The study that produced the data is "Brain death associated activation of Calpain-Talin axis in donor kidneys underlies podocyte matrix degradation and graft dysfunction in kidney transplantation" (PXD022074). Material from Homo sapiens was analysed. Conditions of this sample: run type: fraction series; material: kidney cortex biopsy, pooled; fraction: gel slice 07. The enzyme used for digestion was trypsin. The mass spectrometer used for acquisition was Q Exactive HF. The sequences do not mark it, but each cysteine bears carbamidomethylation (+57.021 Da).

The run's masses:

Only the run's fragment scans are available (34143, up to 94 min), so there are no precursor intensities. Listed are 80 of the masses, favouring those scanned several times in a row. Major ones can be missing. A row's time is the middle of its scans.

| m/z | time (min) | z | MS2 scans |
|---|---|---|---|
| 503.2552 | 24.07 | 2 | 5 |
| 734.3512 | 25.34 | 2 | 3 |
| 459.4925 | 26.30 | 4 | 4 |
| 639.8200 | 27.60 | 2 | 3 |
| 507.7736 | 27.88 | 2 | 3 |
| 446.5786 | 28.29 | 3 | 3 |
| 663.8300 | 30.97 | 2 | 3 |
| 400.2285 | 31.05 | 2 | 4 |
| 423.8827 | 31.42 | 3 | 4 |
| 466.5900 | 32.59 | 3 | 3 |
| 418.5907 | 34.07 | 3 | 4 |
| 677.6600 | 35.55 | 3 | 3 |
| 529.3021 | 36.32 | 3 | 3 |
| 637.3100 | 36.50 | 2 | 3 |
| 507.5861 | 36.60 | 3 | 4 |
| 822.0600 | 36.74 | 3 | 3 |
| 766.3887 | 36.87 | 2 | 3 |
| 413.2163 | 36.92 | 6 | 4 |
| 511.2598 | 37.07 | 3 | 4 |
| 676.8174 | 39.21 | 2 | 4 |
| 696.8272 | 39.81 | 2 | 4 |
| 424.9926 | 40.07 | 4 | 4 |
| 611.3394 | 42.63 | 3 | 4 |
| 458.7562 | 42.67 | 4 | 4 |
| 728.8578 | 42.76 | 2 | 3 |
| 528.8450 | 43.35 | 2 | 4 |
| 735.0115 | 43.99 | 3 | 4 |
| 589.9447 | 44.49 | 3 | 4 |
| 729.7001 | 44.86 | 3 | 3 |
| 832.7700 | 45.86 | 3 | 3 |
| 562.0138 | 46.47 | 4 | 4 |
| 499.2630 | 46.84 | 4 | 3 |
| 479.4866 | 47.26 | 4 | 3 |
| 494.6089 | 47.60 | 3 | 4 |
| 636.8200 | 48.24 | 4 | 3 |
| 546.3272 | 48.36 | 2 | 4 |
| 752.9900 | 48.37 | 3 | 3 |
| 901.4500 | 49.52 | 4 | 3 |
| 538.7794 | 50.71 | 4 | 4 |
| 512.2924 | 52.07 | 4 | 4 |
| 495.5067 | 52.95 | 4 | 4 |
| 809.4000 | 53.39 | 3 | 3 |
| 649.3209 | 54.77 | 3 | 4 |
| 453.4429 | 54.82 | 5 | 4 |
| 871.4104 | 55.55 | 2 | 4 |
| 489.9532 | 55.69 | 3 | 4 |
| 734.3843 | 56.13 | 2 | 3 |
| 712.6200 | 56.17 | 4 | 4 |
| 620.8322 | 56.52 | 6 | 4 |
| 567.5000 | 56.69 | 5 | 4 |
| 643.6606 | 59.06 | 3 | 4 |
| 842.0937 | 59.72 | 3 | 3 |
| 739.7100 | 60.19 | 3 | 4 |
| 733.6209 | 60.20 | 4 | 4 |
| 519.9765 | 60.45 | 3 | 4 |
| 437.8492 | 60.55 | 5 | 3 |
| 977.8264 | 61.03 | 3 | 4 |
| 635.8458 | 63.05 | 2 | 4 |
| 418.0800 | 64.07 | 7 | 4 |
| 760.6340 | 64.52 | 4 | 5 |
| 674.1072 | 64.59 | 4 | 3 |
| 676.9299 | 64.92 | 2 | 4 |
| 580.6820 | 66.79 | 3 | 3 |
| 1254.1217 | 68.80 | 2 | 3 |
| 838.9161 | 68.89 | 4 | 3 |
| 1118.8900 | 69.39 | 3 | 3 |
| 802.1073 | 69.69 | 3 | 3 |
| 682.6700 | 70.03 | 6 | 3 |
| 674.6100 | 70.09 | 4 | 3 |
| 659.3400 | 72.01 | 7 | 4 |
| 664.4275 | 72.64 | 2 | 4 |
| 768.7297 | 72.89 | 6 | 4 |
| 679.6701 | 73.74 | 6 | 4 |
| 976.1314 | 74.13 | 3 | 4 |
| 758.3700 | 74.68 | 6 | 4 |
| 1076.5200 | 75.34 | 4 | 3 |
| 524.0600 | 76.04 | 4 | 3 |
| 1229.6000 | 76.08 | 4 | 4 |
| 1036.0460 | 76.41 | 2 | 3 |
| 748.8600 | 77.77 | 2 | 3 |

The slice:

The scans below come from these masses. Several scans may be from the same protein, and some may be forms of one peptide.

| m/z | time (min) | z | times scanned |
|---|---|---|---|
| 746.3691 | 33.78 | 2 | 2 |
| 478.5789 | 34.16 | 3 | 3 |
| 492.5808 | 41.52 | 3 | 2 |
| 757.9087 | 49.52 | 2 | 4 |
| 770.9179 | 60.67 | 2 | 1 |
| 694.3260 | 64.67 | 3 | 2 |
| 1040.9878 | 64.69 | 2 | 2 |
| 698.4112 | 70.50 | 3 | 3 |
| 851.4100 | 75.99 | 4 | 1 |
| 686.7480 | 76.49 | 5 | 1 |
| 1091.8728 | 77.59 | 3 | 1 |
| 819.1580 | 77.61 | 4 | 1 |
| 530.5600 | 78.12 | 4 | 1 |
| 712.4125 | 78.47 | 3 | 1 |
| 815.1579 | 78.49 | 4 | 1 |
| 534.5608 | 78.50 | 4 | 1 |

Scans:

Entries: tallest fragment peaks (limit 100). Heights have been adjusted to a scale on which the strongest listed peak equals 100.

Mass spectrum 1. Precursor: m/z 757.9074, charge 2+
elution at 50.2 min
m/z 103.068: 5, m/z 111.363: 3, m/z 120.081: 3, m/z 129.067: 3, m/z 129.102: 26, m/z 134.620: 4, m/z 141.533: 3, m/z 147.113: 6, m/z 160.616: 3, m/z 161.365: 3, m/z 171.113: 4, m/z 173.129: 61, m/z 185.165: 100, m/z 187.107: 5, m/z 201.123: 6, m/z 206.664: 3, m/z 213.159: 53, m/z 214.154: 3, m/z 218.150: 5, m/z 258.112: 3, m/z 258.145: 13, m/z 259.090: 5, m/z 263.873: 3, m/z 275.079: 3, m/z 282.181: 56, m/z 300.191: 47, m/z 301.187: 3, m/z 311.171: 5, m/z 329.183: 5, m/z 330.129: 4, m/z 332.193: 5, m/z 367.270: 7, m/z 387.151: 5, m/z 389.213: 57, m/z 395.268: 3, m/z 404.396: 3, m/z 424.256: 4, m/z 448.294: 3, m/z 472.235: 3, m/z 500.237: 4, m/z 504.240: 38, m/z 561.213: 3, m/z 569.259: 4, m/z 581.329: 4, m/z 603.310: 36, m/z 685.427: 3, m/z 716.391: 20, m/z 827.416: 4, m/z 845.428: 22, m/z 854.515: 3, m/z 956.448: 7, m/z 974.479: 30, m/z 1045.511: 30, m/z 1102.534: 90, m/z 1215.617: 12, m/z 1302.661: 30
Identified fragments: int GA at 129.07, y(1)-18 at 129.10, y(1) at 147.11, int IG at 171.11, a(2) at 185.17, int VS at 187.11, y(2)-17 at 201.12, b(2) at 213.16, y(2) at 218.15, int SIG at 258.15, int EE at 259.09, b(3)-18 at 282.18, b(3) at 300.19, int SIGA at 329.18, int AEE at 330.13, y(3) at 332.19, int GAEE at 387.15, y(4) at 389.21, b(4)-18 at 395.27, y(5) at 504.24, y(6) at 603.31, y(7) at 716.39, y(8)-18 at 827.42, y(8) at 845.43, y(9) at 974.48, y(10) at 1045.51, y(11) at 1102.53, y(12) at 1215.62, y(13) at 1302.66
Leading candidate: LVSIGAEEIVDGNAK (prob. 99%)
Protein: Alpha-actinin-4 (ACTN4, O43707)

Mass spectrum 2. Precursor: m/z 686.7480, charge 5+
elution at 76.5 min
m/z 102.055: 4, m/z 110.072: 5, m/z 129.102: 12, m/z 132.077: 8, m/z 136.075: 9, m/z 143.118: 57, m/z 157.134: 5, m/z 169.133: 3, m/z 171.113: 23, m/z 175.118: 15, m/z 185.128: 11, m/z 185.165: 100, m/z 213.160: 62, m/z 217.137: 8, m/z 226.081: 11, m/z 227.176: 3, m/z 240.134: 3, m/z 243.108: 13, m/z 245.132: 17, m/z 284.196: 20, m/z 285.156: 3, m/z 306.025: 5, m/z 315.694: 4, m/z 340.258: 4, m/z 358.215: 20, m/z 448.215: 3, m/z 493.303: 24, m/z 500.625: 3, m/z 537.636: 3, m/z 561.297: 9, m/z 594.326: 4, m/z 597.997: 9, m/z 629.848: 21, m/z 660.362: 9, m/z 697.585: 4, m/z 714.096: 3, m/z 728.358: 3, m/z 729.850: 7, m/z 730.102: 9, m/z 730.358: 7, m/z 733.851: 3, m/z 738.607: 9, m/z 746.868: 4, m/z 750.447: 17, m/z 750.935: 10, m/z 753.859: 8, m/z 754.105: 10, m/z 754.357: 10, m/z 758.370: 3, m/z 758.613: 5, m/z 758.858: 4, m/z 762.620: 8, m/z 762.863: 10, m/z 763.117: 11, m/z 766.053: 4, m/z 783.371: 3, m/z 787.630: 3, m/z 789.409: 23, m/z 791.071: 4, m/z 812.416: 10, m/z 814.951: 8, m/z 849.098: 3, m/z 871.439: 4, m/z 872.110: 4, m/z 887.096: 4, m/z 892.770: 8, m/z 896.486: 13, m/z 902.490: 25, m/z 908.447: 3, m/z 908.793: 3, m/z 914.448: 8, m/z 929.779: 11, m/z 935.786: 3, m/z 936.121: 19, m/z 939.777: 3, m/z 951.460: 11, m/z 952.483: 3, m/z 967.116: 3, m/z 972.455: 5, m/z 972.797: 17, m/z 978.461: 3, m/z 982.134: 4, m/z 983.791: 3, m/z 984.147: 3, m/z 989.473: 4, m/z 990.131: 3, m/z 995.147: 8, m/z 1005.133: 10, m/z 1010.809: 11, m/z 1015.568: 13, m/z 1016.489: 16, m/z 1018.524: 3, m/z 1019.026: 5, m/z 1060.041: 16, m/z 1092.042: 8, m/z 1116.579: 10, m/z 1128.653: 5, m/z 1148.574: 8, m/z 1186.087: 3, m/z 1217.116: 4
Identified fragments: imm. E at 102.06, imm. H at 110.07, imm. Y at 136.08, y(1) at 175.12, a(2) at 185.17, b(2) at 213.16, b(3) at 284.20, int AVN at 285.16, y(4)(2+) at 315.69, y(7)(2+) at 493.30, y(12)(3+) at 500.63, y(9)(2+) at 594.33, y(14)(3+) at 598.00, y(10)(2+) at 629.85, y(17)(3+) at 728.36, y(12)(2+) at 750.45, b(13)-17(2+) at 753.86, b(13)-17(2+) 13C at 754.36, y(18)(3+) at 766.05, y(13)(2+) at 814.95, y(21)(3+) at 892.77, y(14)(2+) at 896.49, y(22)(3+) at 935.79, y(23)(3+) at 978.46, y(24)(3+) at 1016.49, y(16)(2+) at 1018.52, y(16)(2+) 13C at 1019.03, y(17)-64(2+) at 1060.04, y(17)(2+) at 1092.04, y(18)-64(2+) at 1116.58, y(18)(2+) at 1148.57, y(19)(2+) at 1217.12
Leading candidate: VLAVNQENEHLM(ox)EDYEKLASDLLEWIRR (prob. 99%)
Protein: Alpha-actinin-4 (ACTN4, O43707)
Probable second peptide in the scan: LMLLLEVISGER (2+), giving b(2) at 245.13, b(3) at 358.22, y(4) at 448.22, y(5) at 561.30, y(6) at 660.36, y(7) at 789.41, y(8) at 902.49, y(10) at 1128.65

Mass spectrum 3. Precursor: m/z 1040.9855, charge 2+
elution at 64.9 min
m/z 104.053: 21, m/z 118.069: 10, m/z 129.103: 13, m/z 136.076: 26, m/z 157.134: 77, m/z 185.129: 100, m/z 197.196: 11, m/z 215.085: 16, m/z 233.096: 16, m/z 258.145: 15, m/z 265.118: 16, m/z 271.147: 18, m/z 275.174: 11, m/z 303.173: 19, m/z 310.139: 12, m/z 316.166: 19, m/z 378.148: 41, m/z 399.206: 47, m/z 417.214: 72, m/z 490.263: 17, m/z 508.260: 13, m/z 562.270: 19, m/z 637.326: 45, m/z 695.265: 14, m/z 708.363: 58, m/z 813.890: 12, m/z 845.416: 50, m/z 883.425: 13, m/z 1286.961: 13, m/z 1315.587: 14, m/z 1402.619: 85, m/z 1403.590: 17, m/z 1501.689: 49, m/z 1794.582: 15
Identified fragments: imm. M at 104.05, y(1)-18 at 129.10, imm. Y at 136.08, a(2) at 157.13, b(2) at 185.13, int MT-18 at 215.09, int MT at 233.10, y(2)-17 at 258.15, int TY at 265.12, y(2) at 275.17, b(3) at 316.17, b(4)-18 at 399.21, b(4) at 417.21, b(5)-18 at 562.27, y(11) at 1315.59, y(12) at 1402.62, y(13) at 1501.69
Leading candidate: AIMTYVSCYYHAFAGAQK (prob. 90%)
Protein: a variant or close relative of Alpha-actinin-4 (ACTN4, O43707)

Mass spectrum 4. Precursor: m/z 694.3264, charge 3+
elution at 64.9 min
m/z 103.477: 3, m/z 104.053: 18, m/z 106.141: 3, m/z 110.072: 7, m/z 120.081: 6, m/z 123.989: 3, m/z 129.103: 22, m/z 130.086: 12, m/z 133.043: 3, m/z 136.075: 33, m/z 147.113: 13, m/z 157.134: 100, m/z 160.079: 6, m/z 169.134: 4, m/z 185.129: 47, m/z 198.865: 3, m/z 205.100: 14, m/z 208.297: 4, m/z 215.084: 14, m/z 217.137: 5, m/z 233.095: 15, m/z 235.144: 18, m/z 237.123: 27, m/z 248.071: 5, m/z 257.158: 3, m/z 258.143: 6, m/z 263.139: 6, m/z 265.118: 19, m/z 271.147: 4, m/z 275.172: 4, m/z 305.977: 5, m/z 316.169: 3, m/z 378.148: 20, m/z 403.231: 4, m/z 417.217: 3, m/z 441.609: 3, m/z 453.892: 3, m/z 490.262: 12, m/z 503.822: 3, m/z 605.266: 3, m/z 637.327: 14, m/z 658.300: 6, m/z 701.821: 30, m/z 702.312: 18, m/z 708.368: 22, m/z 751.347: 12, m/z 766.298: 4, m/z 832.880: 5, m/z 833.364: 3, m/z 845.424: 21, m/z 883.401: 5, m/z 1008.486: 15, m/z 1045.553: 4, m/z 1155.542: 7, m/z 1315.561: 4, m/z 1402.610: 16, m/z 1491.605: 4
The same neutral mass as scan 3, at another charge and at about the same time. The peaks in common include scan 3's b(2), b(3), b(4), y(2) and y(12).
Identified fragments: imm. M at 104.05, imm. H at 110.07, imm. F at 120.08, y(1)-18 at 129.10, y(1)-17 at 130.09, imm. C(cam) at 133.04, imm. Y at 136.08, y(1) at 147.11, a(2) at 157.13, b(2) at 185.13, int MT-28 at 205.10, int MT-18 at 215.08, int MT at 233.10, int YV-28 at 235.14, int TY-28 at 237.12, int SC at 248.07, y(2)-17 at 258.14, int YV at 263.14, int TY at 265.12, y(2) at 275.17, b(3) at 316.17, y(4) at 403.23, b(4) at 417.22, y(11)(2+) at 658.30, y(12)(2+) at 701.82, y(13)(2+) at 751.35, y(14)(2+) at 832.88, y(15)(2+) at 883.40, y(12) at 1402.61
Leading candidate: AIMTYVSCYYHAFAGAQK (prob. 99%)
Protein: a variant or close relative of Alpha-actinin-4 (ACTN4, O43707)

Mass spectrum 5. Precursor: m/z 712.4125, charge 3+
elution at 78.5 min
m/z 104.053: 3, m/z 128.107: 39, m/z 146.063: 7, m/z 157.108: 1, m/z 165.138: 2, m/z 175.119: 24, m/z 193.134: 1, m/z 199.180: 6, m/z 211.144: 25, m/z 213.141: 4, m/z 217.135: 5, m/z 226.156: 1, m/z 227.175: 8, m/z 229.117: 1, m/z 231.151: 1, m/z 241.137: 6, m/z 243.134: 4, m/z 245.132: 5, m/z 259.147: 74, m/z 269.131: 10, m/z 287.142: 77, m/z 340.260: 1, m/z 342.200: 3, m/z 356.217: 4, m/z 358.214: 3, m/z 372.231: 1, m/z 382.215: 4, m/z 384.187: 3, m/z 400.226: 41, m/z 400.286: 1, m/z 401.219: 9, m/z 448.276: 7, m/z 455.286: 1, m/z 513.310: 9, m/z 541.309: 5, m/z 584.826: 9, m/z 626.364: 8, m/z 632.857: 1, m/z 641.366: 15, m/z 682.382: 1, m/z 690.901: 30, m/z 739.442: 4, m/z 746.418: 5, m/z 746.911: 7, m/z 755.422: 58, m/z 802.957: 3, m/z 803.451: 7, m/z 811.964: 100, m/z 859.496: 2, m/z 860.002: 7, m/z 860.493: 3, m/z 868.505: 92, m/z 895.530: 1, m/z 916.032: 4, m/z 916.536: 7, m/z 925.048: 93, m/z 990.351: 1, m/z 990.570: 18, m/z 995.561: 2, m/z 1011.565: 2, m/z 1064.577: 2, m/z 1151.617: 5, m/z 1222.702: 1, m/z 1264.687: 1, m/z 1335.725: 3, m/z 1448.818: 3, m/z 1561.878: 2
Identified fragments: imm. M at 104.05, y(1)-18 at 157.11, y(1) at 175.12, int LL-28 at 199.18, int LP at 211.14, int PK at 226.16, int LL at 227.18, int EV at 229.12, int LE at 243.13, a(2) at 259.15, b(2)-18 at 269.13, b(2) at 287.14, int LLL at 340.26, int LEV at 342.20, int LLE at 356.22, a(3) at 372.23, b(3)-18 at 382.22, y(3)-17 at 384.19, b(3) at 400.23, y(7)(2+) at 448.28, int LLEV at 455.29, b(4) at 513.31, y(9)(2+) at 541.31, y(10)(2+) at 584.83, y(5) at 626.36, y(11)-17(2+) at 632.86, y(11)(2+) at 641.37, y(12)-17(2+) at 682.38, y(12)(2+) at 690.90, y(6) at 739.44, y(13)-18(2+) at 746.42, y(13)(2+) at 755.42, y(14)-18(2+) at 802.96, y(14)-17(2+) at 803.45, y(14)(2+) at 811.96, b(15)-17(2+) at 859.50, y(15)(2+) at 868.51, b(16)(2+) at 916.54, y(16)(2+) at 925.05, y(9)-17 at 1064.58, y(10)-17 at 1151.62
Leading candidate: (+26)-LM(ox)LLLEVISGERLPKPER (prob. 85%)
Protein: Alpha-actinin-4 (ACTN4, O43707)

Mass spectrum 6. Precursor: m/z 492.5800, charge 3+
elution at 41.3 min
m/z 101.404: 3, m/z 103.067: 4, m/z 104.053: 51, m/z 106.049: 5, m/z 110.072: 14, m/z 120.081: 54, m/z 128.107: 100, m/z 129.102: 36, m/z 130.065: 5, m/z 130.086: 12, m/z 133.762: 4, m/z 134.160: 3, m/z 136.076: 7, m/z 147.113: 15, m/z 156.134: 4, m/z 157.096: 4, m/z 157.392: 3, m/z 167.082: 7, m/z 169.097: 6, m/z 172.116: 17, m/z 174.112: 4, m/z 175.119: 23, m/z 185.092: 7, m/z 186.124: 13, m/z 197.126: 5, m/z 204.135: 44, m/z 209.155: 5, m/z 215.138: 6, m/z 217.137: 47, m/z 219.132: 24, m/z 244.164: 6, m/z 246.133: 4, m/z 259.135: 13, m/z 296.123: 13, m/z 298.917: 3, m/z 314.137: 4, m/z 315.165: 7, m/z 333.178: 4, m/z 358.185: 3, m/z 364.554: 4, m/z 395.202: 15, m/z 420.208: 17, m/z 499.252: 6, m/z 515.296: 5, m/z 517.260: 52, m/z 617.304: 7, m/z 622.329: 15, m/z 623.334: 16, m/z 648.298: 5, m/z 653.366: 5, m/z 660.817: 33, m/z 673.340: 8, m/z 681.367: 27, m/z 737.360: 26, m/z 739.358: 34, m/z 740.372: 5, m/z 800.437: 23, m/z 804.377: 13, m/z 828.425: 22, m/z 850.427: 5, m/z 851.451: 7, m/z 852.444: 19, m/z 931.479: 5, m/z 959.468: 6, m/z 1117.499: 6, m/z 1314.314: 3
Identified fragments: imm. M at 104.05, imm. F at 120.08, a(1) at 128.11, y(1)-18 at 129.10, y(1)-17 at 130.09, y(1) at 147.11, int PS-28 at 157.10, int PS-18 at 167.08, int PA at 169.10, int PS at 185.09, y(2)-18 at 186.12, y(2) at 204.14, a(2) at 215.14, y(5)(2+) at 259.14, int PSE-18 at 296.12, int PSE at 314.14, y(3)-18 at 315.17, y(3) at 333.18, int SNR at 358.19, y(4) at 420.21, y(5)-18 at 499.25, y(5) at 517.26, y(11)(2+) at 617.30, y(6) at 648.30, y(12)(2+) at 660.82, b(6) at 681.37, a(7) at 800.44, b(7) at 828.43, a(8) at 931.48, b(8) at 959.47
Leading candidate: (ac)-LSNRPAFMPSEGK (prob. 65%); (ac)-ISNRPAFMPSEGK (prob. 20%)
Protein: Alpha-actinin-4 (ACTN4, O43707) (or a close relative)

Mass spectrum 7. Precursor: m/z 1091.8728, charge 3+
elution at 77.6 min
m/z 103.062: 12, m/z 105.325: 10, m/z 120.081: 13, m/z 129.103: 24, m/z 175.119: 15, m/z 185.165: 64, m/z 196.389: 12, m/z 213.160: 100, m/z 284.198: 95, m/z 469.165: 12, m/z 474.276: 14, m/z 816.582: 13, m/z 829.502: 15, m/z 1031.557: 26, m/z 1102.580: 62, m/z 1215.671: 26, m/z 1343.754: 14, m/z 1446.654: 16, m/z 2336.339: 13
Against scan 2, the neutral mass is about 156.11 Da lighter. Recurring here: scan 2's b(2), b(3) and y(1).
Identified fragments: y(1) at 175.12, a(2) at 185.17, b(2) at 213.16, b(3) at 284.20, y(3) at 474.28, y(6) at 829.50, y(8) at 1031.56, y(9) at 1102.58, y(10) at 1215.67, y(11) at 1343.75
Leading candidate: VLAVNQENEHLM(ox)EDYEKLASDLLEWIR (prob. 90%)
Protein: Alpha-actinin-4 (ACTN4, O43707)

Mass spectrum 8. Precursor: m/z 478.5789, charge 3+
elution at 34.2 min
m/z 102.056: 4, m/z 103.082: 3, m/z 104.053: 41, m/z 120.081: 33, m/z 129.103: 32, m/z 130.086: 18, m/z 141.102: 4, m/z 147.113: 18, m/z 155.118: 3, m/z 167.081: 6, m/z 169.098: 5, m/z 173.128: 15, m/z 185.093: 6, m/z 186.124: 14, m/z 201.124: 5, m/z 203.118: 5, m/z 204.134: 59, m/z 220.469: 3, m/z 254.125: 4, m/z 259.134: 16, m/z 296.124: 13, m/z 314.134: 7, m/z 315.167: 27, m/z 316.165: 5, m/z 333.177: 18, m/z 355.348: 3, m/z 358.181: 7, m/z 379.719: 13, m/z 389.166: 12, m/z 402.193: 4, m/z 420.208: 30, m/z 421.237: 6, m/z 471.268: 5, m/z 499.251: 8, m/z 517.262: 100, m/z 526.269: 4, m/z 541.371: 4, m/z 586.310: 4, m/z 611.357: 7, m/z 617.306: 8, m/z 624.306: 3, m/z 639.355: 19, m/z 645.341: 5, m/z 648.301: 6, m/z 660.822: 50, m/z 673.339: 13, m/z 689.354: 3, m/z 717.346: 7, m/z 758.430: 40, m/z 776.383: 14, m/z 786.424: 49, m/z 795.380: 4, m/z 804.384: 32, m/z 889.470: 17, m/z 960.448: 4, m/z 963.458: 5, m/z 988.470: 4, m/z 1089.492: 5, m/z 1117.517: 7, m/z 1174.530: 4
Identified fragments: imm. E at 102.06, imm. M at 104.05, imm. F at 120.08, y(1)-18 at 129.10, y(1)-17 at 130.09, int PA-28 at 141.10, y(1) at 147.11, int PS-18 at 167.08, int PA at 169.10, a(2) at 173.13, int PS at 185.09, y(2)-18 at 186.12, b(2) at 201.12, y(2) at 204.13, y(5)(2+) at 259.13, int PSE-18 at 296.12, int PSE at 314.13, b(3) at 315.17, int PAF at 316.17, y(3) at 333.18, int SNR at 358.18, y(4)-18 at 402.19, y(4) at 420.21, b(4) at 471.27, y(5)-18 at 499.25, y(5) at 517.26, y(11)(2+) at 617.31, b(6) at 639.36, y(6) at 648.30, y(12)(2+) at 660.82, a(7) at 758.43, b(7) at 786.42, y(9) at 963.46
Leading candidate: ISNRPAFMPSEGK (prob. 50%); LSNRPAFMPSEGK (prob. 50%)
Protein: Alpha-actinin-4 (ACTN4, O43707) (or a close relative)

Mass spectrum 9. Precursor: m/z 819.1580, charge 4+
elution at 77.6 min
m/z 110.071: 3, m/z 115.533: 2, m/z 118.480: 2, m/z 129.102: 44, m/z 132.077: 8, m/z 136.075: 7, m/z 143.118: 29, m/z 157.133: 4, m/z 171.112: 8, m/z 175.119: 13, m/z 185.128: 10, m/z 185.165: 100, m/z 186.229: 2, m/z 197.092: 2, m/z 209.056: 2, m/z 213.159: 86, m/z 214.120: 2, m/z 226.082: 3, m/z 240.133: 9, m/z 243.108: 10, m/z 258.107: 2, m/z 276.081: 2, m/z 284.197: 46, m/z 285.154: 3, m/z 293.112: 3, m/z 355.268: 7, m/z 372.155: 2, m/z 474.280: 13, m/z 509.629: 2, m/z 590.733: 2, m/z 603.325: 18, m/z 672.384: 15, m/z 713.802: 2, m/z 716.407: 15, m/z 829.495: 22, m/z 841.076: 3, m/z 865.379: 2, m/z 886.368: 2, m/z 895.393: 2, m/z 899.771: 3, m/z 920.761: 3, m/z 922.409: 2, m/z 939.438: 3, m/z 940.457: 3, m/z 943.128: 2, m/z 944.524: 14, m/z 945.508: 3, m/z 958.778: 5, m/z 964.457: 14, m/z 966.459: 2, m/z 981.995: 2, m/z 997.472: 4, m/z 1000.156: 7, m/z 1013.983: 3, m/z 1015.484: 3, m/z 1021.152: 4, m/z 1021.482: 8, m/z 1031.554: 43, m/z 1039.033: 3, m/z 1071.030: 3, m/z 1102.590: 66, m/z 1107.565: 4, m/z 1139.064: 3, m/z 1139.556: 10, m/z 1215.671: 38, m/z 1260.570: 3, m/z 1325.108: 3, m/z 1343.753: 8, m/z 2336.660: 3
Same neutral mass as scan 7, in a different charge state and at about the same time. Recurring here: that scan's b(3), y(1), y(3), y(6), y(8), y(9), y(10) and y(11).
Identified fragments: imm. H at 110.07, imm. Y at 136.08, int AV-28 at 143.12, int LA-28 at 157.13, int AV at 171.11, y(1) at 175.12, int LA at 185.13, a(2) at 185.17, b(2) at 213.16, int VN at 214.12, int NQ at 243.11, int QE at 258.11, b(3) at 284.20, int AVN at 285.15, int YE at 293.11, y(3) at 474.28, y(4) at 603.33, y(11)(2+) at 672.38, y(5) at 716.41, y(6) at 829.50, y(15)(2+) at 940.46, y(7) at 944.52, y(23)(3+) at 964.46, y(16)-64(2+) at 982.00, y(24)(3+) at 997.47, y(16)(2+) at 1013.98, y(25)(3+) at 1021.15, y(25)(3+) 13C at 1021.48, y(8) at 1031.55, y(9) at 1102.59, y(18)(2+) at 1139.06, y(10) at 1215.67, y(21)(2+) at 1325.11, y(11) at 1343.75
Leading candidate: VLAVNQENEHLM(ox)EDYEKLASDLLEWIR (prob. 99%)
Protein: Alpha-actinin-4 (ACTN4, O43707)

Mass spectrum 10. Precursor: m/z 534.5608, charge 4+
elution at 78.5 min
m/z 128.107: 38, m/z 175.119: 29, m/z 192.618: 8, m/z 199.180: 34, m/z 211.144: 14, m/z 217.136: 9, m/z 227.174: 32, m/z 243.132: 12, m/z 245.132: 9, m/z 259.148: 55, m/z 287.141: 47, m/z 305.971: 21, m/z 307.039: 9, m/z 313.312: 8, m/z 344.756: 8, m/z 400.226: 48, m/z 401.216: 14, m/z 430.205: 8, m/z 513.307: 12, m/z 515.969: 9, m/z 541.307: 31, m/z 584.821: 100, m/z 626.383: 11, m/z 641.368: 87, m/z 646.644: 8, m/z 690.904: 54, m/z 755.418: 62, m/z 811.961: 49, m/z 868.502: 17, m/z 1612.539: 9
The same neutral mass as scan 5, at another charge and at about the same time. The peaks in common include scan 5's y(1), y(9)(2+), y(10)(2+), y(11)(2+), y(12)(2+), y(13)(2+), y(14)(2+) and y(15)(2+).
Identified fragments: y(1) at 175.12, int LL-28 at 199.18, int LP at 211.14, int LL at 227.17, int LE at 243.13, a(2) at 259.15, b(2) at 287.14, b(3) at 400.23, y(3) at 401.22, int SGER at 430.21, b(4) at 513.31, y(9)(2+) at 541.31, y(10)(2+) at 584.82, b(5) at 626.38, y(11)(2+) at 641.37, y(12)(2+) at 690.90, y(13)(2+) at 755.42, y(14)(2+) at 811.96, y(15)(2+) at 868.50
Leading candidate: (+26)-LM(ox)LLLEVISGERLPKPER (prob. 85%)
Protein: Alpha-actinin-4 (ACTN4, O43707)

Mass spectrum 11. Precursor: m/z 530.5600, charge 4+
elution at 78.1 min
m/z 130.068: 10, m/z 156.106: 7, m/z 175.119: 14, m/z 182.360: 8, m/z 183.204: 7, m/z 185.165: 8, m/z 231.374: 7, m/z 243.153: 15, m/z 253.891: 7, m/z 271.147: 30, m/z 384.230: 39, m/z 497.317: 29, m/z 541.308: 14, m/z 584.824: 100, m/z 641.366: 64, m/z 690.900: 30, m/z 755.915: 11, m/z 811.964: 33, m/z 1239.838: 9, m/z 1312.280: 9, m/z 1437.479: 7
Identified fragments: y(1) at 175.12, a(2) at 243.15, b(2) at 271.15, b(3) at 384.23, b(4) at 497.32, y(9)(2+) at 541.31, y(10)(2+) at 584.82, y(11)(2+) at 641.37, b(12)(2+) at 690.90, y(14)(2+) at 811.96
Leading candidate: (+26)-LMLLLEVISGERLPKPER (prob. 40%)
Protein: Alpha-actinin-4 (ACTN4, O43707), if the peptide is right

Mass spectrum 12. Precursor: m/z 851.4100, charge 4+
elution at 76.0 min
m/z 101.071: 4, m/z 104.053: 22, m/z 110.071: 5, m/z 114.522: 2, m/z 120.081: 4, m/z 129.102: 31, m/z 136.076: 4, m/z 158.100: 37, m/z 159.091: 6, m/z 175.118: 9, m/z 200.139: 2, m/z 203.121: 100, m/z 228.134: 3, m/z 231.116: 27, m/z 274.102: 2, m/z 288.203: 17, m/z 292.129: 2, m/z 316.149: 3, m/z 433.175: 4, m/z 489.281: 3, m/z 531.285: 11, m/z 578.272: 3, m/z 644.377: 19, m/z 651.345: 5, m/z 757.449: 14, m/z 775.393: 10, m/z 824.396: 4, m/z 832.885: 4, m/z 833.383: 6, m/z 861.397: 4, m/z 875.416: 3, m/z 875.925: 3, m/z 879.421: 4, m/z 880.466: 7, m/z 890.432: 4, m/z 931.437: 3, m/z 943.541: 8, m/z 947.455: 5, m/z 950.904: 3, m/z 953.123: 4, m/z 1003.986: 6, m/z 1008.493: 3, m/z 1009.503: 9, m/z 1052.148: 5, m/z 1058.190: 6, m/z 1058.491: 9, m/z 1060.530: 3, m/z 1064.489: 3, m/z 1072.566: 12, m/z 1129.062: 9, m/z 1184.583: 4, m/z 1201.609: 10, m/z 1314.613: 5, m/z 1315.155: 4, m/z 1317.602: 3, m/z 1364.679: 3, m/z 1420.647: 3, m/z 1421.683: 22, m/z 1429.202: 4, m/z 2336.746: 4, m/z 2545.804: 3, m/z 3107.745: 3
Identified fragments: imm. Q at 101.07, imm. M at 104.05, imm. H at 110.07, imm. Y at 136.08, imm. W at 159.09, y(1) at 175.12, int IN-28 at 200.14, a(2) at 203.12, int IN at 228.13, b(2) at 231.12, y(2) at 288.20, int SDI at 316.15, b(4) at 433.18, y(4) at 531.29, y(5) at 644.38, y(6) at 757.45, y(12)(2+) at 775.39, y(7) at 943.54, y(23)(3+) at 953.12, y(16)(2+) at 1003.99, y(26)(3+) at 1058.19, y(17)(2+) at 1060.53, y(8) at 1072.57, y(18)(2+) at 1129.06, y(9)-17 at 1184.58, y(9) at 1201.61, y(10) at 1364.68, y(23)-17(2+) at 1420.65, y(11) at 1421.68, y(23)(2+) at 1429.20
Leading candidate: MVSDINN(deam)GWQHLEQAEKGYEEWLLNEIR (prob. 55%); MVSDINNGWQHLEQAEKGYEEWLLNEIR isolated at M+1 (prob. 30%); MVSDIN(deam)NGWQHLEQAEKGYEEWLLNEIR (prob. 10%)
Protein: Alpha-actinin-4 (ACTN4, O43707)

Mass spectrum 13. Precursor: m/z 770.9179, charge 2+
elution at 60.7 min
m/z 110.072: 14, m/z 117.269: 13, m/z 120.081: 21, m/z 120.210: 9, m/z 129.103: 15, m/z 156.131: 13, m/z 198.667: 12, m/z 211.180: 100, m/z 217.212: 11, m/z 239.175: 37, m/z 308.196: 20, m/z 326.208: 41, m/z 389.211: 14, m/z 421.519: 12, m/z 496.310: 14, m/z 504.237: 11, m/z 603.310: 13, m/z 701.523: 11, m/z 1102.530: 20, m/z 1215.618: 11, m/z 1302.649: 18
Compared with scan 1, the neutral mass is about 26.02 Da heavier. Recurring here: that scan's y(4), y(5), y(6), y(11), y(12) and y(13). Shifted by that mass: scan 1's b(2) to 239.18, b(3) to 326.21.
Identified fragments: y(1)-18 at 129.10, a(2) at 211.18, b(2) at 239.18, b(3)-18 at 308.20, b(3) at 326.21, y(4) at 389.21, b(5) at 496.31, y(5) at 504.24, y(6) at 603.31, y(11) at 1102.53, y(12) at 1215.62, y(13) at 1302.65
Leading candidate: (+26)-LVSIGAEEIVDGNAK (prob. 85%)
Protein: Alpha-actinin-4 (ACTN4, O43707)

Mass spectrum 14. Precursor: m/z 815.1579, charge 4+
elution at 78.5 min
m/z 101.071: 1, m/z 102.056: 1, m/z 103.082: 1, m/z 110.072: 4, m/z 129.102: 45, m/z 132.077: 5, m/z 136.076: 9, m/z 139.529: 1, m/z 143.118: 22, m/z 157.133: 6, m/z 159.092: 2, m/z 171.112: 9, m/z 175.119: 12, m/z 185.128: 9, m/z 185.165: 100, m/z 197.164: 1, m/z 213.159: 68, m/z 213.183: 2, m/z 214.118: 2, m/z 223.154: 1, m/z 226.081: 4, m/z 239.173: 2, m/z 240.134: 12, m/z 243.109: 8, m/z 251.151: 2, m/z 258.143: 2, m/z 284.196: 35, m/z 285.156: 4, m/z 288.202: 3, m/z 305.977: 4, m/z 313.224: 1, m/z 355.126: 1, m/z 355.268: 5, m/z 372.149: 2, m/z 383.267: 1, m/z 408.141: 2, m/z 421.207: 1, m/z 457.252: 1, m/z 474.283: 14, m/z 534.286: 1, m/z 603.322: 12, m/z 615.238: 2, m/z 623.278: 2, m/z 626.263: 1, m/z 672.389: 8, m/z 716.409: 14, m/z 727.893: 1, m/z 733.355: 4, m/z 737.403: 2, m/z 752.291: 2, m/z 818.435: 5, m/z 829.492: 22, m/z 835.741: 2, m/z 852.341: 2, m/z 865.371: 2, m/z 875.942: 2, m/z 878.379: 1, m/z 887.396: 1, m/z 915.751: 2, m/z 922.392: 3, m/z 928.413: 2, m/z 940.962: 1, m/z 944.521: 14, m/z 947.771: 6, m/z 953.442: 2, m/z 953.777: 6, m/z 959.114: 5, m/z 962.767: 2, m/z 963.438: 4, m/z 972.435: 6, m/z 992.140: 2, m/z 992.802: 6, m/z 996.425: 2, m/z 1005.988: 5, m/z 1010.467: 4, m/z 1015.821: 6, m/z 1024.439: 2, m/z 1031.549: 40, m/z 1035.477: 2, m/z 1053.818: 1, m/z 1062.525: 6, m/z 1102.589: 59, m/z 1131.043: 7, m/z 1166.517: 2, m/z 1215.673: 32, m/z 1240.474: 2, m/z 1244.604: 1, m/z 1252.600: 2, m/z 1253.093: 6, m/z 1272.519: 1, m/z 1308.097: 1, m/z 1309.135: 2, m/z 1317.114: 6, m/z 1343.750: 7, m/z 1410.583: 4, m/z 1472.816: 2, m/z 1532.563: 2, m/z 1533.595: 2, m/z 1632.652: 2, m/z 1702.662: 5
Against scan 7, the neutral mass is about 15.99 Da lighter. Shared peaks include scan 7's b(3), y(1), y(3), y(6), y(8), y(9), y(10) and y(11).
Identified fragments: imm. Q at 101.07, imm. E at 102.06, imm. H at 110.07, imm. Y at 136.08, int AV-28 at 143.12, int LA-28 at 157.13, imm. W at 159.09, int AV at 171.11, y(1) at 175.12, int LA at 185.13, a(2) at 185.17, b(2) at 213.16, int VN at 214.12, int HL-28 at 223.15, int EK-18 at 240.13, int NQ at 243.11, int HL at 251.15, int EK at 258.14, b(3) at 284.20, int AVN at 285.16, y(2) at 288.20, int KLA at 313.22, a(4) at 355.27, int NQE at 372.15, b(4) at 383.27, int EDY at 408.14, int YEK at 421.21, y(3)-17 at 457.25, y(3) at 474.28, y(4) at 603.32, y(11)(2+) at 672.39, y(5) at 716.41, y(12)-18(2+) at 727.89, y(13)(2+) at 818.44, y(6) at 829.49, y(14)(2+) at 875.94, y(7) at 944.52, y(23)(3+) at 959.11, y(24)(3+) at 992.14, y(16)(2+) at 1005.99, y(25)(3+) at 1015.82, y(8) at 1031.55, y(17)(2+) at 1062.53, y(9) at 1102.59, y(10) at 1215.67, y(20)(2+) at 1252.60, y(21)(2+) at 1317.11, y(11) at 1343.75, y(12) at 1472.82
Leading candidate: VLAVNQENEHLMEDYEKLASDLLEWIR (prob. 99%)
Protein: Alpha-actinin-4 (ACTN4, O43707)

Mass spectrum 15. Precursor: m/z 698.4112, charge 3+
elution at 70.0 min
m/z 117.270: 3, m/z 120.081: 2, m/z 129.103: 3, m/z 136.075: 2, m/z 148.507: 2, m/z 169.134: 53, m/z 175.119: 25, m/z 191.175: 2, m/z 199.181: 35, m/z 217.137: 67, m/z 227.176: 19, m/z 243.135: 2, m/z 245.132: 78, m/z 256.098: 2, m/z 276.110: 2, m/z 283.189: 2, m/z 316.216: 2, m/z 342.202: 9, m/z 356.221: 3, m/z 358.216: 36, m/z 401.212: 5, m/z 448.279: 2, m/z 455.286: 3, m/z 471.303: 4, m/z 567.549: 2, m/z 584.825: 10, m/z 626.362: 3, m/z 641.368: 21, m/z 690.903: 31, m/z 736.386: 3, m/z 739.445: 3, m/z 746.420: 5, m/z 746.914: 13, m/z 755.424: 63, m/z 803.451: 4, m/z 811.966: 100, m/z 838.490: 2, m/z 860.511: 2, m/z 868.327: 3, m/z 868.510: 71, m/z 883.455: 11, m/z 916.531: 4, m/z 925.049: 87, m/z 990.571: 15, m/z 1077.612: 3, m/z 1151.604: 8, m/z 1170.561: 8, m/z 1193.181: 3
Against scan 10, the neutral mass is about 42.00 Da lighter. The peaks in common include that scan's y(1), y(3), y(10)(2+), y(11)(2+), y(12)(2+), y(13)(2+), y(14)(2+) and y(15)(2+). Moved by the same mass: scan 10's b(2) to 245.13, b(3) to 358.22, b(4) to 471.30.
Identified fragments: y(1) at 175.12, a(2) at 217.14, int LE at 243.14, b(2) at 245.13, int LLE at 356.22, b(3) at 358.22, y(3) at 401.21, y(7)(2+) at 448.28, int LLEV at 455.29, b(4) at 471.30, y(10)(2+) at 584.83, y(5) at 626.36, y(11)(2+) at 641.37, y(12)(2+) at 690.90, y(6) at 739.45, y(13)-18(2+) at 746.42, y(13)-17(2+) at 746.91, y(13)(2+) at 755.42, y(14)-17(2+) at 803.45, y(14)(2+) at 811.97, b(15)-17(2+) at 838.49, y(15)(2+) at 868.51, y(16)-17(2+) at 916.53, y(16)(2+) at 925.05, y(17)(2+) at 990.57
Leading candidate: LMLLLEVISGERLPKPER (prob. 99%)
Protein: Alpha-actinin-4 (ACTN4, O43707)
Probable second peptide in the scan: LLDTAFDLDVFK (2+), giving b(2) at 227.18, b(3) at 342.20, y(6) at 736.39, y(7) at 883.46, y(10) at 1170.56

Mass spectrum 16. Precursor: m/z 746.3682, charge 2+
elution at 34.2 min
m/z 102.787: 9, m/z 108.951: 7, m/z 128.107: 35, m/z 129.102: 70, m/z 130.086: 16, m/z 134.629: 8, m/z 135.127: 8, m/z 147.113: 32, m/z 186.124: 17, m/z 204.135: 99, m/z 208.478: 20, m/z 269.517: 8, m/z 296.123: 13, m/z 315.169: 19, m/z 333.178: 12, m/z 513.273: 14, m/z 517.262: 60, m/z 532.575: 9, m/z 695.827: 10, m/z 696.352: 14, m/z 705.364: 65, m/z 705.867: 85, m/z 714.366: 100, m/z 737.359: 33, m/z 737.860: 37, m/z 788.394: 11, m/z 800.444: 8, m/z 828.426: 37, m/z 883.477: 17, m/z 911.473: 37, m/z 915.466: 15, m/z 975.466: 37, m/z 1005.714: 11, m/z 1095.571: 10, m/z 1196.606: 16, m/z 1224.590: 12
Identified fragments: a(1) at 128.11, y(1)-18 at 129.10, y(1)-17 at 130.09, y(1) at 147.11, y(2)-18 at 186.12, y(2) at 204.14, y(3)-18 at 315.17, y(3) at 333.18, b(4) at 513.27, y(5) at 517.26, parent-64(2+) at 714.37, parent-18(2+) at 737.36, parent-17(2+) at 737.86, a(7) at 800.44, b(7) at 828.43, b(8)-64 at 911.47, b(8) at 975.47
Leading candidate: (ac)-LSNRPAFM(ox)PSEGK (prob. 65%); (ac)-ISNRPAFM(ox)PSEGK (prob. 20%)
Protein: Alpha-actinin-4 (ACTN4, O43707) (or a close relative)

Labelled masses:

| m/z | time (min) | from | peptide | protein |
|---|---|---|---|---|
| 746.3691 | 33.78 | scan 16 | (ac)-LSNRPAFM(ox)PSEGK (I or L uncertain) | ACTN4 (or a close relative) |
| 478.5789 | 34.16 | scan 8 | ISNRPAFMPSEGK (I or L uncertain) | ACTN4 (or a close relative) |
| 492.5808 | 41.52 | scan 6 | (ac)-LSNRPAFMPSEGK (I or L uncertain) | ACTN4 (or a close relative) |
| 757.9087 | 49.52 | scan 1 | LVSIGAEEIVDGNAK | ACTN4 |
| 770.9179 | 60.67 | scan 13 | (+26)-LVSIGAEEIVDGNAK | ACTN4 |
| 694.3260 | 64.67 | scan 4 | AIMTYVSCYYHAFAGAQK | a variant or close relative of ACTN4 |
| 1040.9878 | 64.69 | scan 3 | AIMTYVSCYYHAFAGAQK | a variant or close relative of ACTN4 |
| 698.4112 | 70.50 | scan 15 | LMLLLEVISGERLPKPER | ACTN4 |
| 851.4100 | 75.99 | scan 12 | MVSDINN(deam)GWQHLEQAEKGYEEWLLNEIR (modification uncertain) | ACTN4 |
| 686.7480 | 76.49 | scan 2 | VLAVNQENEHLM(ox)EDYEKLASDLLEWIRR | ACTN4 |
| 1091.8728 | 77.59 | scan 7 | VLAVNQENEHLM(ox)EDYEKLASDLLEWIR | ACTN4 |
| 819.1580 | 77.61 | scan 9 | VLAVNQENEHLM(ox)EDYEKLASDLLEWIR | ACTN4 |
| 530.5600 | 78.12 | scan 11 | (+26)-LMLLLEVISGERLPKPER (only a guess) | ACTN4, if the peptide is right |
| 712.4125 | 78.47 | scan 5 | (+26)-LM(ox)LLLEVISGERLPKPER | ACTN4 |
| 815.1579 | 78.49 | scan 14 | VLAVNQENEHLMEDYEKLASDLLEWIR | ACTN4 |
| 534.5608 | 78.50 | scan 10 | (+26)-LM(ox)LLLEVISGERLPKPER | ACTN4 |

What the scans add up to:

- Scans 1, 2, 3, 4, 5, 6, 7, 8, 9, 10, 12, 13, 14, 15 and 16: 8 peptides of Alpha-actinin-4 (ACTN4, O43707) or of its close relatives. Scan 11 may belong here too.